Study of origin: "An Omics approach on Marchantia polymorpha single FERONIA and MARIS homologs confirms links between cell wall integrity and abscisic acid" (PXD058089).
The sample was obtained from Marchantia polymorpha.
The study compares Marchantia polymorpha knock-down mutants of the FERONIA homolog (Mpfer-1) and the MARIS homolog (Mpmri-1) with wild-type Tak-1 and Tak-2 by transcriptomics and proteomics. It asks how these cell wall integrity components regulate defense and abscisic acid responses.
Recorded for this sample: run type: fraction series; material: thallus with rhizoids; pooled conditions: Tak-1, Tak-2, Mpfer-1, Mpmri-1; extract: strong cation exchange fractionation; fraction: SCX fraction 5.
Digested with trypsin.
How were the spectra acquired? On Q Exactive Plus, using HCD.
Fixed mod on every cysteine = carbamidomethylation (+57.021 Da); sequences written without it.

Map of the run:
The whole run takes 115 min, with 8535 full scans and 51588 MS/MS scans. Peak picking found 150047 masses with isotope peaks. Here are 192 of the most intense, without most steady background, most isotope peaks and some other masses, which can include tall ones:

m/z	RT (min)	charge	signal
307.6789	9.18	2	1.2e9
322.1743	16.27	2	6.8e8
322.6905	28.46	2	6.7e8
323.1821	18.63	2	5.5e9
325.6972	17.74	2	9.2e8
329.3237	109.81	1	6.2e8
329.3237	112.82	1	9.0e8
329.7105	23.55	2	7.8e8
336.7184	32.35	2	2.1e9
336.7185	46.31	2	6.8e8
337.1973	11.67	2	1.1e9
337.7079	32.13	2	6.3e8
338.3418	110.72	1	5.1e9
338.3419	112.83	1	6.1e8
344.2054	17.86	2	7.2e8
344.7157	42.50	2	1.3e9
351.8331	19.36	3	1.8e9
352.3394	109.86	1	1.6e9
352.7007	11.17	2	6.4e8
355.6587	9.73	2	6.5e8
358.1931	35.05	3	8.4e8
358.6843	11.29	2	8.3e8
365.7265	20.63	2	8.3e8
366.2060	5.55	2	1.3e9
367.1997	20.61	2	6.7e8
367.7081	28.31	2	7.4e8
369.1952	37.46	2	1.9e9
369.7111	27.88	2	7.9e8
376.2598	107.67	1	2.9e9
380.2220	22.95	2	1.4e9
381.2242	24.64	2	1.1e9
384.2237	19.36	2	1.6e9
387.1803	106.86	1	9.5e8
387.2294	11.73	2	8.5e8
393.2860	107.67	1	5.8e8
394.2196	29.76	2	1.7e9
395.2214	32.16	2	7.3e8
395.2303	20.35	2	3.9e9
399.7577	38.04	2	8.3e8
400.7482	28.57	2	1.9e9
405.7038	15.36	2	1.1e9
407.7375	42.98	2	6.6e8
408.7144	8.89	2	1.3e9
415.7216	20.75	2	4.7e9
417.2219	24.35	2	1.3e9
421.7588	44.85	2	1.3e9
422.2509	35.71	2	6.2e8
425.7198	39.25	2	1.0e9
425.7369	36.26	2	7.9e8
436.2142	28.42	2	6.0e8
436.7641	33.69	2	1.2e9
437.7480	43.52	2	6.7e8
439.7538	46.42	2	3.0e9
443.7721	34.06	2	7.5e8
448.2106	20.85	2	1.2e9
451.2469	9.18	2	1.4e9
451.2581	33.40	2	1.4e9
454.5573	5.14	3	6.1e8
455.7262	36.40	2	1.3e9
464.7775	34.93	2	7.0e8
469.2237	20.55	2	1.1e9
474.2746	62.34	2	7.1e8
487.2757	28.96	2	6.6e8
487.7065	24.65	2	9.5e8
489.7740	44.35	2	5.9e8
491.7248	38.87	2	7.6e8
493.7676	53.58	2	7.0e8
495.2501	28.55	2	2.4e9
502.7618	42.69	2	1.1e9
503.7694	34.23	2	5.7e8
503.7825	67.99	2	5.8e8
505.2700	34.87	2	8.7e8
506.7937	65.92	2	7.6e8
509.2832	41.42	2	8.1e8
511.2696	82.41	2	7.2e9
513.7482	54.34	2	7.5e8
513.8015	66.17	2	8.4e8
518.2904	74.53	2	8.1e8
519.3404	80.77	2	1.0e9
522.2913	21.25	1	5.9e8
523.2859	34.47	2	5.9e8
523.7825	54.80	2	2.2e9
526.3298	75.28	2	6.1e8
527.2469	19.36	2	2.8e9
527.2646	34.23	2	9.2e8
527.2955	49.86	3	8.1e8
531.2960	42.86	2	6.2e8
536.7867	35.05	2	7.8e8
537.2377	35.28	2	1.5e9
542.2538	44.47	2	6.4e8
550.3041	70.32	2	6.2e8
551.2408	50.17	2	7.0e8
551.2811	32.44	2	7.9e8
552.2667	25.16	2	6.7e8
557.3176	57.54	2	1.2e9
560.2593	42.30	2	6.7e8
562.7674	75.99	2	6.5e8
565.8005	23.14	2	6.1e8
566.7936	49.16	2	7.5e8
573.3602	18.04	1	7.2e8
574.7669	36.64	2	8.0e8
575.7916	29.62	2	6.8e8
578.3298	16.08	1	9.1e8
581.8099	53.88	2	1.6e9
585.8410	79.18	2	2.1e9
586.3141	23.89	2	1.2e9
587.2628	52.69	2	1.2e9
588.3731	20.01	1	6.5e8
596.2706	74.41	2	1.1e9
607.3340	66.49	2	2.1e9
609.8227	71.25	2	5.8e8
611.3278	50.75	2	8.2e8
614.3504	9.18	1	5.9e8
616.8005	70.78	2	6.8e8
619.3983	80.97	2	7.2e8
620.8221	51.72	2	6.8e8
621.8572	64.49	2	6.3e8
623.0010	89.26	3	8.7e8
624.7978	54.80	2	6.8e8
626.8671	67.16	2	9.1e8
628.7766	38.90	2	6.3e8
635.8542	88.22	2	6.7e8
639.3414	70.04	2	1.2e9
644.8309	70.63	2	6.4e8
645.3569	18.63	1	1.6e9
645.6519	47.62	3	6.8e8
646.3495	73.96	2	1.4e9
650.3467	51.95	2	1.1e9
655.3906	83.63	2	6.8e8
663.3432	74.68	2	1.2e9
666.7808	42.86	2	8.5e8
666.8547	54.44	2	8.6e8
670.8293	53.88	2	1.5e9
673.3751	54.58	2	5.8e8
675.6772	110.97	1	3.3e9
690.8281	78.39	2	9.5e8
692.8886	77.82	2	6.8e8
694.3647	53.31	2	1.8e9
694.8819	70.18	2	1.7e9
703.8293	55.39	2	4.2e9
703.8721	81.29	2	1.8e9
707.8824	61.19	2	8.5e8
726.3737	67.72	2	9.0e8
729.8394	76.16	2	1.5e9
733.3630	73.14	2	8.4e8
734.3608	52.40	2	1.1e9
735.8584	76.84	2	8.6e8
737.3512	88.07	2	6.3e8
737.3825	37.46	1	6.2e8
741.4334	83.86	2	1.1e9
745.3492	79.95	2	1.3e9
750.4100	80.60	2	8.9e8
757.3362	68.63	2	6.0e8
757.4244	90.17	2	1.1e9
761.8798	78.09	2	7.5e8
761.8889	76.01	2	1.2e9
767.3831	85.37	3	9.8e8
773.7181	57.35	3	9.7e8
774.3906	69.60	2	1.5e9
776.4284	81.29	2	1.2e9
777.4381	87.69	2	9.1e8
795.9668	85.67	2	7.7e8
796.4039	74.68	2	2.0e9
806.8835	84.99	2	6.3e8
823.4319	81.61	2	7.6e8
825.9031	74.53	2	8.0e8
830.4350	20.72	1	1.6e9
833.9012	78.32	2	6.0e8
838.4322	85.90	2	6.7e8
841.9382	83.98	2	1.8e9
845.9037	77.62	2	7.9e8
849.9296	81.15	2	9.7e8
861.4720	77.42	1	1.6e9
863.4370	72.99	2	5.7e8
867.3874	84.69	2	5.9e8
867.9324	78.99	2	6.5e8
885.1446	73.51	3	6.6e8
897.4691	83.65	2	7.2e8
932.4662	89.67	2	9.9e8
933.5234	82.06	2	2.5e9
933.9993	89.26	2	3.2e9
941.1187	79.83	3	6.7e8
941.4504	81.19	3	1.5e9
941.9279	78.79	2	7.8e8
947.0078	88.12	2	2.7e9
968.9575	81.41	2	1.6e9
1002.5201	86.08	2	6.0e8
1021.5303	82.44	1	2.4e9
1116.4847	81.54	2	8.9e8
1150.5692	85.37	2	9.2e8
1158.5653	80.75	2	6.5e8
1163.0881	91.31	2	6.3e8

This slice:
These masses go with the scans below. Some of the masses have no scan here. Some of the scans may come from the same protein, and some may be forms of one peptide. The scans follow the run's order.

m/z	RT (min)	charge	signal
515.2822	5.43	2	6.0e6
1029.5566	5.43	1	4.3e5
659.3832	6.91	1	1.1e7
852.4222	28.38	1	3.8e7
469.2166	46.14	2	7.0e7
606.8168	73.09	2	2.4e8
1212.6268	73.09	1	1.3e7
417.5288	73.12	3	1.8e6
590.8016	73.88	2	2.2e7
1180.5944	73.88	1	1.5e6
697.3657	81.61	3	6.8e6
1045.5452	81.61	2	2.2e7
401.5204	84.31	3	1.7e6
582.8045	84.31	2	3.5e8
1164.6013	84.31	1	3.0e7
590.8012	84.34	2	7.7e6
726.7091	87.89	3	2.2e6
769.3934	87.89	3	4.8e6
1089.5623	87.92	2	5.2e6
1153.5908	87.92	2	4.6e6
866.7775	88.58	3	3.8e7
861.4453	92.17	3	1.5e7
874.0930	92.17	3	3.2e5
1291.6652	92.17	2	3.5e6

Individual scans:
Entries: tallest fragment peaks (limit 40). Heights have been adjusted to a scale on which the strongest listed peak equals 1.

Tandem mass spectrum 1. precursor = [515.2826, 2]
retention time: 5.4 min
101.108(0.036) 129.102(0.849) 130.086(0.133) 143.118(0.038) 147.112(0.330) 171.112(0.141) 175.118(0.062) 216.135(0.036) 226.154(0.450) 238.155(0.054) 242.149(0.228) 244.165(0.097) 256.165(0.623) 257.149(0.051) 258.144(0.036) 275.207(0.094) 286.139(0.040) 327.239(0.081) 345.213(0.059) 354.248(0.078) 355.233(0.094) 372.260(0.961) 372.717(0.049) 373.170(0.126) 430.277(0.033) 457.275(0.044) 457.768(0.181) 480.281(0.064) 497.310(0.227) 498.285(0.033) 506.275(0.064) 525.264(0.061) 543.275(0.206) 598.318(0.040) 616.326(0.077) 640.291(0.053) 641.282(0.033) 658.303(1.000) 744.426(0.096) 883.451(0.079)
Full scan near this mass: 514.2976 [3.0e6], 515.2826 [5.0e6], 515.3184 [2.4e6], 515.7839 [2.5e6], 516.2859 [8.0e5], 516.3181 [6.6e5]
Peak annotations: y1 +K (147.112); y2 +K (275.207); y3 +P (372.260); y5 +ED (616.326); y6 +K (744.426); y6^2+ (372.717); y8^2+ +GL (457.768); b3 +DGL (286.139); b5 +KE (543.275); b6 +D (658.303); b8 +PK (883.451); y1-H2O (129.102); y1-NH3 (130.086); y3-H2O (354.248); y3-NH3 (355.233); y5-H2O (598.318); b5-H2O (525.264); b6-H2O (640.291); b6-NH3 (641.282); a3 (258.144); parent-H2O^2+ (506.275); int. GL-CO (143.118); int. GL (171.112); int. PK (226.154); int. KED (373.170); immonium K (101.108)
Putative peptide: DGLKEDPKK
ID confidence: 99%
Other possibilities: none
Source protein: Adenosylhomocysteinase (AXG93_4360s1170, A0A176W2L4)

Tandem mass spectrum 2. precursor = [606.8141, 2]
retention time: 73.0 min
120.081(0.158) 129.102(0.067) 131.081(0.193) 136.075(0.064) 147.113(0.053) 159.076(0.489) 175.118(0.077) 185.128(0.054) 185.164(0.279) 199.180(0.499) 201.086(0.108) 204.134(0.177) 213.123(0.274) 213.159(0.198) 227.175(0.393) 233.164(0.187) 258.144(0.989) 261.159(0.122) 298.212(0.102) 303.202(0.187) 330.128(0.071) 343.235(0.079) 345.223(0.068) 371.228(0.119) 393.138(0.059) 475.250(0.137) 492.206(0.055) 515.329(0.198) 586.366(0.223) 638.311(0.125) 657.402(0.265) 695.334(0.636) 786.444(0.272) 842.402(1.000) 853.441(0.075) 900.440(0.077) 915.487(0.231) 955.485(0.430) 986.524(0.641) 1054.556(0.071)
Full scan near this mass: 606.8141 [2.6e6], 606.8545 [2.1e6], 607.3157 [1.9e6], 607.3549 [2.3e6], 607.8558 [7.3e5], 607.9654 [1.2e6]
Peak annotations: y1 +K (147.113); y2 +G (204.134); y3 +V (303.202); y5 +GD (475.250); y6 +Y (638.311); y7 +G (695.334); y8 +F (842.402); y9 +I (955.485); y10 +V (1054.556); b2 +SA (159.076); b3 +V (258.144); b4 +I (371.228); y1-H2O (129.102); a2 (131.081); a4 (343.235); int. VI-CO (185.164); int. VI (213.159); int. IF-CO (233.164); int. IF (261.159); int. GYGD (393.138); immonium F (120.081); immonium Y (136.075)
Putative peptide: SAVIFGYGDVGK
ID confidence: 99%
Other possibilities: none
Source protein: Adenosylhomocysteinase (AXG93_4360s1170, A0A176W2L4)

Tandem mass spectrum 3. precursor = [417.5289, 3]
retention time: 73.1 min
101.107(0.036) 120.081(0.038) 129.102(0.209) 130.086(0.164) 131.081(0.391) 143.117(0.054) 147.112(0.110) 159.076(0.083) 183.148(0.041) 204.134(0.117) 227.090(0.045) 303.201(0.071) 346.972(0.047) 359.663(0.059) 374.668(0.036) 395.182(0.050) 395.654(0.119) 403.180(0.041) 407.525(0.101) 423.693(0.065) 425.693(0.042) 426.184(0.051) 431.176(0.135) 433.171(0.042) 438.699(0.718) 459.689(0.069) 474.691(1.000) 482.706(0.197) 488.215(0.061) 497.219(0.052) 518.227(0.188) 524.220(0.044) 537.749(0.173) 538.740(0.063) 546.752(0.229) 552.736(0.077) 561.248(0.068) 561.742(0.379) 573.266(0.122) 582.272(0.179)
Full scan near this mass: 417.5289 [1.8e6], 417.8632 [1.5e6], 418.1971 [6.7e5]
Compared with scan 2, the neutral mass is about 37.95 Da heavier. Shared peaks include that scan's b2, y1, y2 and y3.
Peak annotations: y1 +K (147.112); y2 +G (204.134); y3 +V (303.201); y9^2+ (497.219); y10^2+ +V (546.752); y11^2+ +A (582.272); b2 +SA (159.076); y1-H2O (129.102); y1-NH3 (130.086); y9-H2O^2+ (488.215); y10-H2O^2+ (537.749); y11-H2O^2+ (573.266); a2 (131.081); immonium K (101.107); immonium F (120.081)
Putative peptide: SAVIFGYGDVGK + a calcium ion in place of two protons (+37.947 Da) (site open)
ID confidence: 90%
Other possibilities: none
Source protein: Adenosylhomocysteinase (AXG93_4360s1170, A0A176W2L4)

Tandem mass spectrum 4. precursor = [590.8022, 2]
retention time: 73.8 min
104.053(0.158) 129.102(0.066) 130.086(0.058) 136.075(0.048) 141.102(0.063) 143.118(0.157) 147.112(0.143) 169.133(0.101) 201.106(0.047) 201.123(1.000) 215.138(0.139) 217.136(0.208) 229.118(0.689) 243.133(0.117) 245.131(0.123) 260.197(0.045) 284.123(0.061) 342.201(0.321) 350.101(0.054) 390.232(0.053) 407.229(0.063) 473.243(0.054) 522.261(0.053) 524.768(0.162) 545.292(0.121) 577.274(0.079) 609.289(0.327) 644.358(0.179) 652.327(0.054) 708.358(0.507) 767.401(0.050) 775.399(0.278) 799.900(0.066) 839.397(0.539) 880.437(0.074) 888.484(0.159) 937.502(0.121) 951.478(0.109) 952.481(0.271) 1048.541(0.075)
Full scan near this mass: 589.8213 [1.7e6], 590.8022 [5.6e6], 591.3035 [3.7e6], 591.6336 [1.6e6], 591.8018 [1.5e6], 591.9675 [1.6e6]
Peak annotations: y1 +K (147.112); y2 +I (260.197); y3 +M(ox) (407.229); y4 +D (522.261); y5 +S (609.289); y6 +V (708.358); y7 +M (839.397); y8 +I (952.481); b2 +DI (229.118); b3 +I (342.201); b4 +M (473.243); y1-H2O (129.102); y1-NH3 (130.086); y5-CH4SO (545.292); y6-CH4SO (644.358); y7-CH4SO (775.399); y8-CH4SO (888.484); y9-NH3 (1048.541); y9-NH3^2+ (524.768); a2 (201.123); int. IM-CO (217.136); int. IM (245.131); int. SDM(ox) (350.101); immonium M (104.053)
Putative peptide: DIIMVSDM(ox)IK
ID confidence: 99%
Other possibilities: none
Source protein: Adenosylhomocysteinase (AXG93_4360s1170, A0A176W2L4)

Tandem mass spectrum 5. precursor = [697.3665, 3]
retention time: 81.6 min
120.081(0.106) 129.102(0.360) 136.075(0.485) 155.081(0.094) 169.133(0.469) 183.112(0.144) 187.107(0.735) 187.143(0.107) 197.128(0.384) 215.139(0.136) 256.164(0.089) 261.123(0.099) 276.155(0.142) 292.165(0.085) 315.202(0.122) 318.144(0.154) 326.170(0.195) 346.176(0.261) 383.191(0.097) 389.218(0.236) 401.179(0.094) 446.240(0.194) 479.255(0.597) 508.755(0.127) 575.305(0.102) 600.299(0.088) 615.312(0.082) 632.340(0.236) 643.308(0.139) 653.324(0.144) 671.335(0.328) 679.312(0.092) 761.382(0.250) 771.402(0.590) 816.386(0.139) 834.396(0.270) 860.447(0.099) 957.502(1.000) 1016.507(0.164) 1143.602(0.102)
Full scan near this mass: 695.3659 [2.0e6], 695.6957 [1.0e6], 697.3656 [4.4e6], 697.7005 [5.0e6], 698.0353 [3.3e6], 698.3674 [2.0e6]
Peak annotations: y2 +PA (187.107); y3 +K (315.202); y6 +GPY (632.340); y7 +E (761.382); y8 +V (860.447); y9 +P (957.502); y9^2+ (479.255); y11 +SV (1143.602); b2 +LT (215.139); b6 (600.299); b7 +A (671.335); b8 +Y (834.396); y6-NH3 (615.312); b2-H2O (197.128); b4-H2O (383.191); b7-H2O (653.324); b8-H2O (816.386); b10-H2O (1016.507); a2 (187.143); int. GP (155.081); int. PY (261.123); int. YK (292.165); int. GPY (318.144); int. PVE (326.170); int. PYK (389.218); int. GPYK (446.240); int. PVEGPY (643.308); immonium Y (136.075)
Putative peptide: LTADQAAYISVPVEGPYKPA
ID confidence: 99%
Other possibilities: none
Source protein: Adenosylhomocysteinase (AXG93_4360s1170, A0A176W2L4)

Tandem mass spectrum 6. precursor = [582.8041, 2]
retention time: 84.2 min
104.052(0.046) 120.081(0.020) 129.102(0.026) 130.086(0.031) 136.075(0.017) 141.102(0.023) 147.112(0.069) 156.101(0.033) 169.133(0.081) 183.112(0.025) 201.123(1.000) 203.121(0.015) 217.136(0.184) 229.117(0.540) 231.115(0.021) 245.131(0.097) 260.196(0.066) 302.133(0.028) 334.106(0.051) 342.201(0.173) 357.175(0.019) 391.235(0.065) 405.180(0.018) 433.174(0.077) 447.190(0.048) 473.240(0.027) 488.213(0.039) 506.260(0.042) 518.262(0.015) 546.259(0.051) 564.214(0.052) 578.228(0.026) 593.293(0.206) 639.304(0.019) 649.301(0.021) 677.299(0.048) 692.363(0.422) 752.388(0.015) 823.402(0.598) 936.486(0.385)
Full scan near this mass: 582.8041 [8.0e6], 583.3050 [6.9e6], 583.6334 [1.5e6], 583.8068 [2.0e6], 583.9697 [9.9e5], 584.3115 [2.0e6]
Relative to scan 4, the neutral mass is about 16.00 Da lighter. Recurring here: scan 4's b2, b3, b4, y1 and y2. Shifted by that mass: that scan's y3 to 391.235, y4 to 506.260, y5 to 593.293, y6 to 692.363, y7 to 823.402.
Peak annotations: y1 +K (147.112); y2 +I (260.196); y3 +M (391.235); y4 +D (506.260); y5 +S (593.293); y6 +V (692.363); y7 +M (823.402); y8 +I (936.486); b2 +DI (229.117); b3 +I (342.201); b4 +M (473.240); y1-H2O (129.102); y1-NH3 (130.086); a2 (201.123); int. MV-CO (203.121); int. IM-CO (217.136); int. MV (231.115); int. IM (245.131); int. VSD (302.133); int. SDM (334.106); int. MVSD (433.174); int. SDMI (447.190); immonium M (104.052)
Putative peptide: DIIMVSDMIK
ID confidence: 99%
Other possibilities: none
Source protein: Adenosylhomocysteinase (AXG93_4360s1170, A0A176W2L4)

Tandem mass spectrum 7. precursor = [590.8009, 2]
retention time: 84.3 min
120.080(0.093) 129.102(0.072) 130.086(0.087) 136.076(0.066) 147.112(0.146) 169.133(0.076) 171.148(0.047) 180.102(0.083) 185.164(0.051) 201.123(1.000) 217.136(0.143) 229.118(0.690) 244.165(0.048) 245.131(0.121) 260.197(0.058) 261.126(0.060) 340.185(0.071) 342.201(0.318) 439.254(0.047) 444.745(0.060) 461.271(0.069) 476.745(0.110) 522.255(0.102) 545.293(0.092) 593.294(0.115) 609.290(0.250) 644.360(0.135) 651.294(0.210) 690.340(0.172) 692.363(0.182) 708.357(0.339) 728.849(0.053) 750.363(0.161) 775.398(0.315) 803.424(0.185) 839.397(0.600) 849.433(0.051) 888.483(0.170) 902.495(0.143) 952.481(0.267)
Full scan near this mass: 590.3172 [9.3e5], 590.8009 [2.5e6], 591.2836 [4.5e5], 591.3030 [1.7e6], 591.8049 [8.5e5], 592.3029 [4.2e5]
Same precursor as scan 4, but 10 min later. Recurring here: scan 4's b3, y1, y2, y4, y5, y6, y7 and y8.
Peak annotations: y1 +K (147.112); y2 +I (260.197); y4 +DM(ox) (522.255); y5 +S (609.290); y6 +V (708.357); y7 +M (839.397); y8 +I (952.481); y8^2+ (476.745); b2 +DI (229.118); b3 +I (342.201); y1-H2O (129.102); y1-NH3 (130.086); y5-CH4SO (545.293); y6-CH4SO (644.360); y7-CH4SO (775.398); y8-CH4SO (888.483); y8-CH4SO^2+ (444.745); a2 (201.123); int. IM-CO (217.136); int. IM (245.131); int. M(ox)I (261.126)
Putative peptide: DIIMVSDM(ox)IK
ID confidence: 95%
Other possibilities: none
Source protein: Adenosylhomocysteinase (AXG93_4360s1170, A0A176W2L4)

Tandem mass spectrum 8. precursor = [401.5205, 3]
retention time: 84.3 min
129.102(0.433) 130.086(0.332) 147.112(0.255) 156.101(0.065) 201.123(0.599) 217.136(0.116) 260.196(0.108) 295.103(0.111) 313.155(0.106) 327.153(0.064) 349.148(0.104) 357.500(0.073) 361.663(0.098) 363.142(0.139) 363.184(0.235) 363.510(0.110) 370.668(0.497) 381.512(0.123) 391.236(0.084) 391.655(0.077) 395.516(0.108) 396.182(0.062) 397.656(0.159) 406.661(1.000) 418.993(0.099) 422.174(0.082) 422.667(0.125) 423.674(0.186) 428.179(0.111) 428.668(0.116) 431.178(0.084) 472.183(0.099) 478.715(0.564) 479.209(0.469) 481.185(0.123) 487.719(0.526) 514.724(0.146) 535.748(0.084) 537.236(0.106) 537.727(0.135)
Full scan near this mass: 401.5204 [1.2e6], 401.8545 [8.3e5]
Relative to scan 6, the neutral mass is about 37.95 Da heavier. Recurring here: scan 6's y1, y2 and y3.
Peak annotations: y1 +K (147.112); y2 +I (260.196); y3 +M (391.236); y7^2+ (431.178); y8^2+ +I (487.719); y1-H2O (129.102); y1-NH3 (130.086); y7-H2O^2+ (422.174); y7-NH3^2+ (422.667); y8-H2O^2+ (478.715); y8-NH3^2+ (479.209); y9-NH3^2+ (535.748); a2 (201.123); parent-H2O^3+ (395.516)
Putative peptide: DIIMVSDMIK with a calcium ion in place of two protons (+37.947 Da) (unlocalised)
ID confidence: 90%
Other possibilities: none
Source protein: Adenosylhomocysteinase (AXG93_4360s1170, A0A176W2L4)

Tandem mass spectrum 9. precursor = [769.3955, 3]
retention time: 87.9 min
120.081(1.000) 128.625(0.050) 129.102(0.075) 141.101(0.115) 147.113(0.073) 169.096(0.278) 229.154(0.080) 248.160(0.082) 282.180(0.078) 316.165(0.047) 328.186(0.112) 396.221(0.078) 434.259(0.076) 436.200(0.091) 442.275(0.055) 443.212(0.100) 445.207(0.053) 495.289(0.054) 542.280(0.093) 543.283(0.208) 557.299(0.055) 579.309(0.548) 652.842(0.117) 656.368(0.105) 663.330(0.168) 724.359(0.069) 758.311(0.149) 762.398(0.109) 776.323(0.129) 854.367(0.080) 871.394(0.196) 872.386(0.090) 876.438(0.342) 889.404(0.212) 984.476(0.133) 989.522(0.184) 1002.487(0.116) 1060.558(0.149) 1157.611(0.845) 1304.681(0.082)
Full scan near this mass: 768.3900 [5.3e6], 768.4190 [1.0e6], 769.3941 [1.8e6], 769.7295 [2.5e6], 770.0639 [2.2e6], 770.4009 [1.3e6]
Peak annotations: y1 +K (147.113); y2 +T (248.160); y4 +SV (434.259); y6 +ND (663.330); y7 +V (762.398); y8 +N (876.438); y9 +I (989.522); y10 +A (1060.558); y11 +P (1157.611); y11^2+ (579.309); y12 +F (1304.681); y12^2+ (652.842); b7 (776.323); b8 +L (889.404); b9 +L (1002.487); y1-H2O (129.102); b7-H2O (758.311); b8-H2O (871.394); b8-NH3 (872.386); b9-H2O (984.476); int. PA-CO (141.101); int. PA (169.096); int. PAI (282.180); int. FPA (316.165); int. PAIN (396.221); int. PAINV (495.289); immonium F (120.081)
Putative peptide: QMQETGTLLFPAINVNDSVTK
ID confidence: 99%
Other possibilities: none
Source protein: Adenosylhomocysteinase (AXG93_4360s1170, A0A176W2L4)

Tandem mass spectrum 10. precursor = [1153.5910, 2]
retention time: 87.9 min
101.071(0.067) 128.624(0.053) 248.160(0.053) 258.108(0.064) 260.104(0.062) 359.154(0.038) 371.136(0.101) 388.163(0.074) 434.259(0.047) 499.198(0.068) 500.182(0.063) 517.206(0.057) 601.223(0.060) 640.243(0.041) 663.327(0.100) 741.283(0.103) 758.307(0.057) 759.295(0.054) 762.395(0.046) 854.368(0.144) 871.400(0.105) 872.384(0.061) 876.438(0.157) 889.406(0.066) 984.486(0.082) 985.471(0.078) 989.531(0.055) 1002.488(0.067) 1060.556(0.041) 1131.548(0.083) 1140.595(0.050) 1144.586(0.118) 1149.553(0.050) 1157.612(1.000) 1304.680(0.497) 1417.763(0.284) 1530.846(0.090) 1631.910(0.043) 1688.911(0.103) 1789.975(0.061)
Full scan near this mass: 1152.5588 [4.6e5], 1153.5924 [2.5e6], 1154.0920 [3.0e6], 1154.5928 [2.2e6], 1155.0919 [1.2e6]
The same neutral mass as scan 9, at another charge and at about the same time. The peaks in common include that scan's y4, y6, y7, y8, y9, y10, y11 and y12.
Peak annotations: y2 +TK (248.160); y4 +SV (434.259); y6 +ND (663.327); y7 +V (762.395); y8 +N (876.438); y9 +I (989.531); y10 +A (1060.556); y11 +P (1157.612); y12 +F (1304.680); y13 +L (1417.763); y14 +L (1530.846); y16 +GT (1688.911); y17 +T (1789.975); b2 +QM (260.104); b3 +Q (388.163); b4 +E (517.206); b8 (889.406); b9 +L (1002.488); b10 +F (1149.553); y11-NH3 (1140.595); b3-NH3 (371.136); b4-H2O (499.198); b4-NH3 (500.182); b5-NH3 (601.223); b7-H2O (758.307); b7-NH3 (759.295); b8-H2O (871.400); b8-NH3 (872.384); b9-H2O (984.486); b9-NH3 (985.471); b10-H2O (1131.548); a1 (101.071); parent-H2O^2+ (1144.586); int. QE (258.108); int. QET (359.154)
Putative peptide: QMQETGTLLFPAINVNDSVTK
ID confidence: 99%
Other possibilities: none
Source protein: Adenosylhomocysteinase (AXG93_4360s1170, A0A176W2L4)

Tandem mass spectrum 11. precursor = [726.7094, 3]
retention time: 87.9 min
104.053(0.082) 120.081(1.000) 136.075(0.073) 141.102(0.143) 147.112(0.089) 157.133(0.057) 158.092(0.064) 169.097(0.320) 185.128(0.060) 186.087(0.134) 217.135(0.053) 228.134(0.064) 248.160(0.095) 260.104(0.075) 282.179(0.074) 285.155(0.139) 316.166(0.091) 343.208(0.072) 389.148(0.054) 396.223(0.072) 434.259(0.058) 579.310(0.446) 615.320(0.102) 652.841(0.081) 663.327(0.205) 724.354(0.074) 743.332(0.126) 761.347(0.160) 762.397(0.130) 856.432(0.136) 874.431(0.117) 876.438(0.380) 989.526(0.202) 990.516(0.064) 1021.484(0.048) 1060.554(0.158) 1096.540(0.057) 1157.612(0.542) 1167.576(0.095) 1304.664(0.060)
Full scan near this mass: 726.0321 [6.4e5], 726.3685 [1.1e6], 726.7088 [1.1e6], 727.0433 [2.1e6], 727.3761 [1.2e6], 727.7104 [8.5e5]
Relative to scan 9, the neutral mass is about 128.06 Da lighter. The two peak together, so the shorter may have broken off the longer in the ion source. Recurring here: that scan's y6, y7, y8, y9, y10, y11, y11^2+ and y12^2+. Shifted by that mass: that scan's b8 to 761.347 (b7 here), b9 to 874.431 (b8 here).
Peak annotations: y1 +K (147.112); y2 +T (248.160); y4 +SV (434.259); y6 +ND (663.327); y7 +V (762.397); y8 +N (876.438); y9 +I (989.526); y10 +A (1060.554); y11 +P (1157.612); y11^2+ (579.310); y12^2+ +F (652.841); b2 +MQ (260.104); b3 +E (389.148); b7 (761.347); b8 +L (874.431); b7-H2O (743.332); int. PA-CO (141.102); int. AI-CO (157.133); int. PA (169.097); int. AI (185.128); int. IN (228.134); int. PAI (282.179); int. FPA (316.166); int. PAIN (396.223); immonium M (104.053); immonium F (120.081)
Putative peptide: MQETGTLLFPAINVNDSVTK
ID confidence: 99%
Other possibilities: none
Source protein: Adenosylhomocysteinase (AXG93_4360s1170, A0A176W2L4)

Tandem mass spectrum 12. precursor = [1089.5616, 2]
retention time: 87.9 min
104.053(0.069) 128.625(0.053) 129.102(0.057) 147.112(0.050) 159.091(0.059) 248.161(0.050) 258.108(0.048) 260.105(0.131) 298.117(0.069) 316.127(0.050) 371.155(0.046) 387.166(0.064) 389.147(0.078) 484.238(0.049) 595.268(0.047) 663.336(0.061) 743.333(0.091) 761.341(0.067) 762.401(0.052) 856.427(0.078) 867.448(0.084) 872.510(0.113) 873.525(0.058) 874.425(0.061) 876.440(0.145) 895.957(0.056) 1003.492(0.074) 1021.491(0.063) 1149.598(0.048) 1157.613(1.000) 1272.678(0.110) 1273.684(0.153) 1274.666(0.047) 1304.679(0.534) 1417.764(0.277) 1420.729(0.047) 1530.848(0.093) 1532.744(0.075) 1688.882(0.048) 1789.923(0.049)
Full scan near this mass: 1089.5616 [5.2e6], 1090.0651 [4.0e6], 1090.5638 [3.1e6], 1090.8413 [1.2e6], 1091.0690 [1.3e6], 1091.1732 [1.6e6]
The same neutral mass as scan 11, in a different charge state and at about the same time. Recurring here: that scan's b7, b8, y1, y2, y6, y7, y8 and y11.
Peak annotations: y1 +K (147.112); y2 +T (248.161); y6 (663.336); y7 +V (762.401); y8 +N (876.440); y11 +PAI (1157.613); y12 +F (1304.679); y13 +L (1417.764); y14 +L (1530.848); b2 +MQ (260.105); b3 +E (389.147); b7 (761.341); b8 +L (874.425); b9 +F (1021.491); y1-H2O (129.102); b7-H2O (743.333); b8-H2O (856.427); b9-H2O (1003.492); int. QE (258.108); immonium M (104.053)
Putative peptide: MQETGTLLFPAINVNDSVTK
ID confidence: 99%
Other possibilities: none
Source protein: Adenosylhomocysteinase (AXG93_4360s1170, A0A176W2L4)

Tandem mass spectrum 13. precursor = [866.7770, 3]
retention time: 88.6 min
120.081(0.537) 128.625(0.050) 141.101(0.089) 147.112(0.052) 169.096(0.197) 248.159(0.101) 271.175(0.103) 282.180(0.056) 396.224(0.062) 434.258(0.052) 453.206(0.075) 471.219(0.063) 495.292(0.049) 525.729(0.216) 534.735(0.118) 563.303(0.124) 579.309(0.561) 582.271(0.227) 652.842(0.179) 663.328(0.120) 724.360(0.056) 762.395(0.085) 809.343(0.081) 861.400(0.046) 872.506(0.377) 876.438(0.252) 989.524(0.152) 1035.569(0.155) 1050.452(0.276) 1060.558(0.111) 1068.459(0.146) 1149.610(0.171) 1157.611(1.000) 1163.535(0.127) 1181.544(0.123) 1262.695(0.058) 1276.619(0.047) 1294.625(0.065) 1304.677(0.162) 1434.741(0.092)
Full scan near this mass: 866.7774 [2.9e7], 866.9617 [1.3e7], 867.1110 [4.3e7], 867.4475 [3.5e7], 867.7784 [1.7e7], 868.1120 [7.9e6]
Against scan 10, this peptide measures about 292.14 Da heavier. Recurring here: scan 10's y4, y6, y7, y8, y9, y10, y11 and y12. Shifted by that mass: scan 10's b4 to 809.343 (b6 here), b8 to 1181.544 (b10 here), b9 to 1294.625 (b11 here).
Peak annotations: y1 +K (147.112); y2 +T (248.159); y4 +SV (434.258); y6 +ND (663.328); y7 +V (762.395); y8 +N (876.438); y9 +I (989.524); y10 +A (1060.558); y11 +P (1157.611); y11^2+ (579.309); y12 +F (1304.677); y12^2+ (652.842); b6 (809.343); b9 +TGT (1068.459); b10 +L (1181.544); b11 +L (1294.625); b9-H2O (1050.452); b10-H2O (1163.535); b11-H2O (1276.619); int. PA-CO (141.101); int. PA (169.096); int. PAI (282.180); int. PAIN (396.224); int. PAINV (495.292); immonium F (120.081)
Putative peptide: LYQM(ox)QETGTLLFPAINVNDSVTK
ID confidence: 99%
Other possibilities: none
Source protein: Adenosylhomocysteinase (AXG93_4360s1170, A0A176W2L4)
Likely also present: AGGLGDLNYPLVSDLTK/2 at m/z 866.96, with b6 (471.219); y5 (563.303); b9 (861.400); y8 (872.506); y9 (1035.569); y10 (1149.610); y11 (1262.695); y13 (1434.741)

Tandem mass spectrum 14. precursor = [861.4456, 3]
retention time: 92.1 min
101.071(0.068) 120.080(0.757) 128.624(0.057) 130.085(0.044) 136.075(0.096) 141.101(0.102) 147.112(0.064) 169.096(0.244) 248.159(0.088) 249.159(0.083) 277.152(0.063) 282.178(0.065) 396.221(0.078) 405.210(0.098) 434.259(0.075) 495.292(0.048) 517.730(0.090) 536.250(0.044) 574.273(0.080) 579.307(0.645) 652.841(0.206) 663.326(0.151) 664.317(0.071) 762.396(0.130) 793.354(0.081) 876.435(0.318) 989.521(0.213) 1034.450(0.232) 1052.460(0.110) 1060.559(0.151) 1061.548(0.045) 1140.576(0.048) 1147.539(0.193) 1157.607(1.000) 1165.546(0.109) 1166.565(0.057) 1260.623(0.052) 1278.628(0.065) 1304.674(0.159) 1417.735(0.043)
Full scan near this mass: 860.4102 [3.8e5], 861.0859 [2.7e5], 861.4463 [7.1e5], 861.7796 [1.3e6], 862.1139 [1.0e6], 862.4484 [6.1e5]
Against scan 13, the neutral mass is about 15.99 Da lighter. The peaks in common include that scan's y7, y8, y9, y10, y11, y11^2+, y12 and y12^2+. Moved by the same mass: that scan's b6 to 793.354, b9 to 1052.460, b10 to 1165.546, b11 to 1278.628.
Peak annotations: y1 +K (147.112); y2 +T (248.159); y4 +SV (434.259); y6 +ND (663.326); y7 +V (762.396); y8 +N (876.435); y9 +I (989.521); y10 +A (1060.559); y11 +P (1157.607); y11^2+ (579.307); y12 +F (1304.674); y12^2+ (652.841); b2 +LY (277.152); b3 +Q (405.210); b4 +M (536.250); b6 +QE (793.354); b9 +TGT (1052.460); b10 +L (1165.546); b11 +L (1278.628); y1-NH3 (130.085); y11-NH3 (1140.576); b9-H2O (1034.450); b10-H2O (1147.539); b11-H2O (1260.623); a2 (249.159); int. PA-CO (141.101); int. PA (169.096); int. PAI (282.178); int. PAIN (396.221); int. PAINV (495.292); immonium Q (101.071); immonium F (120.080); immonium Y (136.075)
Putative peptide: LYQMQETGTLLFPAINVNDSVTK
ID confidence: 99%
Other possibilities: none
Source protein: Adenosylhomocysteinase (AXG93_4360s1170, A0A176W2L4)

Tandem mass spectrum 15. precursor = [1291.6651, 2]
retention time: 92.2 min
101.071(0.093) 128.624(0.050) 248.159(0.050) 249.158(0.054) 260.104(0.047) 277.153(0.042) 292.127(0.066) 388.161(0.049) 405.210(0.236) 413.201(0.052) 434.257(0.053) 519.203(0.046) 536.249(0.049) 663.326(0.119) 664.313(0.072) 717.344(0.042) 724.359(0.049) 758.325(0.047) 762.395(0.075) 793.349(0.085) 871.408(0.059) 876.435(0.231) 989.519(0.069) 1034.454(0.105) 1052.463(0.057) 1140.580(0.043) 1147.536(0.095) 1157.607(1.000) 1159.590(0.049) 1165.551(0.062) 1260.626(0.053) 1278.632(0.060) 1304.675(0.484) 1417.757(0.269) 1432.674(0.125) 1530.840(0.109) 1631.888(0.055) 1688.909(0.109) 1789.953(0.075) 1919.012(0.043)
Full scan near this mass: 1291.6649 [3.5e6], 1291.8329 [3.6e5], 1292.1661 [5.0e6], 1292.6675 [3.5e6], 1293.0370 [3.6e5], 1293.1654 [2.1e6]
The same neutral mass as scan 14, at another charge and at about the same time. Shared peaks include that scan's y2, y4, y6, y7, y8, y9, y11 and y12.
Peak annotations: y2 +TK (248.159); y4 +SV (434.257); y6 +ND (663.326); y7 +V (762.395); y8 +N (876.435); y9 +I (989.519); y11 +PA (1157.607); y12 +F (1304.675); y13 +L (1417.757); y14 +L (1530.840); y15 +T (1631.888); y16 +G (1688.909); y17 +T (1789.953); y18 +E (1919.012); b2 +LY (277.153); b3 +Q (405.210); b4 +M (536.249); b5 +Q (664.313); b6 +E (793.349); b9 +TGT (1052.463); b10 +L (1165.551); b11 +L (1278.632); y11-NH3 (1140.580); b9-H2O (1034.454); b10-H2O (1147.536); b11-H2O (1260.626); a2 (249.158); int. QM (260.104); int. YQ (292.127); int. QMQ (388.161); immonium Q (101.071)
Putative peptide: LYQMQETGTLLFPAINVNDSVTK
ID confidence: 99%
Other possibilities: none
Source protein: Adenosylhomocysteinase (AXG93_4360s1170, A0A176W2L4)

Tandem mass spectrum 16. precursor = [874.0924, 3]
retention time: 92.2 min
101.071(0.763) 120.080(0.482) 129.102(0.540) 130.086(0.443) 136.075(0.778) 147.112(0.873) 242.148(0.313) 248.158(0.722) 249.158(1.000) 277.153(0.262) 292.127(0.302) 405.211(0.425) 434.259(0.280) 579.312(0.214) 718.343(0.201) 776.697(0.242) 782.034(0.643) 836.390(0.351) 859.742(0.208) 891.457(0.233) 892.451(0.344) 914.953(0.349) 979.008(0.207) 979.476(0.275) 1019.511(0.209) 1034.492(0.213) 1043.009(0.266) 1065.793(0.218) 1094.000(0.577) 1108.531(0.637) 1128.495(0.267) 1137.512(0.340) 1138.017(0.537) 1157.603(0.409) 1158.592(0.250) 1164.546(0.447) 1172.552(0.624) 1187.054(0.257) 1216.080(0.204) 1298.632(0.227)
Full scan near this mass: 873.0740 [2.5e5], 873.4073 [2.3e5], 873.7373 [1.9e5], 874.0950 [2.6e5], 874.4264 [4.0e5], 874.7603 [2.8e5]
Peak annotations: y1 +K (147.112); y2 +T (248.158); y4 +SV (434.259); y11 (1157.603); y11^2+ (579.312); y19^2+ (1043.009); y20^2+ +M (1108.531); y21^2+ +Q (1172.552); y21^3+ (782.034); y22^3+ +Y (836.390); b2 +LY (277.153); b3 +Q (405.211); y1-H2O (129.102); y1-NH3 (130.086); y19-NH3^2+ (1034.492); a2 (249.158); int. YQ (292.127); immonium Q (101.071); immonium F (120.080); immonium Y (136.075)
Putative peptide: LYQMQETGTLLFPAINVNDSVTK with a calcium ion in place of two protons (+37.947 Da); the site is not settled
ID confidence: 40%
Other possibilities: none
Source protein: Adenosylhomocysteinase (AXG93_4360s1170, A0A176W2L4), if the peptide is right

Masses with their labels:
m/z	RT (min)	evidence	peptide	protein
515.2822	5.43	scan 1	DGLKEDPKK	Adenosylhomocysteinase (A0A176W2L4)
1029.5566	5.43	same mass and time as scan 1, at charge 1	DGLKEDPKK	Adenosylhomocysteinase (A0A176W2L4)
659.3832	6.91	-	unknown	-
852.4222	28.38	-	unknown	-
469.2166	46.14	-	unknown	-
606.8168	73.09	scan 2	SAVIFGYGDVGK	Adenosylhomocysteinase (A0A176W2L4)
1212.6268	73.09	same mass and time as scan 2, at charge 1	SAVIFGYGDVGK	Adenosylhomocysteinase (A0A176W2L4)
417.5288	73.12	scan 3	SAVIFGYGDVGK and a calcium ion in place of two protons (+37.947 Da), position not fixed by the fragments	Adenosylhomocysteinase (A0A176W2L4)
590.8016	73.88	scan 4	DIIMVSDM(ox)IK	Adenosylhomocysteinase (A0A176W2L4)
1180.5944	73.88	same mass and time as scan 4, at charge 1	DIIMVSDM(ox)IK	Adenosylhomocysteinase (A0A176W2L4)
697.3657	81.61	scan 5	LTADQAAYISVPVEGPYKPA	Adenosylhomocysteinase (A0A176W2L4)
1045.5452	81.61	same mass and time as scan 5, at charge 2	LTADQAAYISVPVEGPYKPA	Adenosylhomocysteinase (A0A176W2L4)
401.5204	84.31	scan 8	DIIMVSDMIK and a calcium ion in place of two protons (+37.947 Da), position not fixed by the fragments	Adenosylhomocysteinase (A0A176W2L4)
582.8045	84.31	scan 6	DIIMVSDMIK	Adenosylhomocysteinase (A0A176W2L4)
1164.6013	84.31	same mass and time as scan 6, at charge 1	DIIMVSDMIK	Adenosylhomocysteinase (A0A176W2L4)
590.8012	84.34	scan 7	DIIMVSDM(ox)IK	Adenosylhomocysteinase (A0A176W2L4)
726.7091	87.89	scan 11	MQETGTLLFPAINVNDSVTK	Adenosylhomocysteinase (A0A176W2L4)
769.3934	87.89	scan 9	QMQETGTLLFPAINVNDSVTK	Adenosylhomocysteinase (A0A176W2L4)
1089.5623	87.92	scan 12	MQETGTLLFPAINVNDSVTK	Adenosylhomocysteinase (A0A176W2L4)
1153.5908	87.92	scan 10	QMQETGTLLFPAINVNDSVTK	Adenosylhomocysteinase (A0A176W2L4)
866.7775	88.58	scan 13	LYQM(ox)QETGTLLFPAINVNDSVTK	Adenosylhomocysteinase (A0A176W2L4)
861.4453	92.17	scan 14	LYQMQETGTLLFPAINVNDSVTK	Adenosylhomocysteinase (A0A176W2L4)
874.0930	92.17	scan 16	LYQMQETGTLLFPAINVNDSVTK plus a calcium ion in place of two protons (+37.947 Da), site not determined (only a guess)	Adenosylhomocysteinase (A0A176W2L4), if the peptide is right
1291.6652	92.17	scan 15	LYQMQETGTLLFPAINVNDSVTK	Adenosylhomocysteinase (A0A176W2L4)

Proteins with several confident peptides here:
- Scans 1, 2, 3, 4, 5, 6, 7, 8, 9, 10, 11, 12, 13, 14 and 15: 7 peptides of Adenosylhomocysteinase (AXG93_4360s1170, A0A176W2L4). These scans cover residues 298-306, 328-350, 379-390, 444-453 and 577-596 of its 600 residues. Scan 16 may belong here too.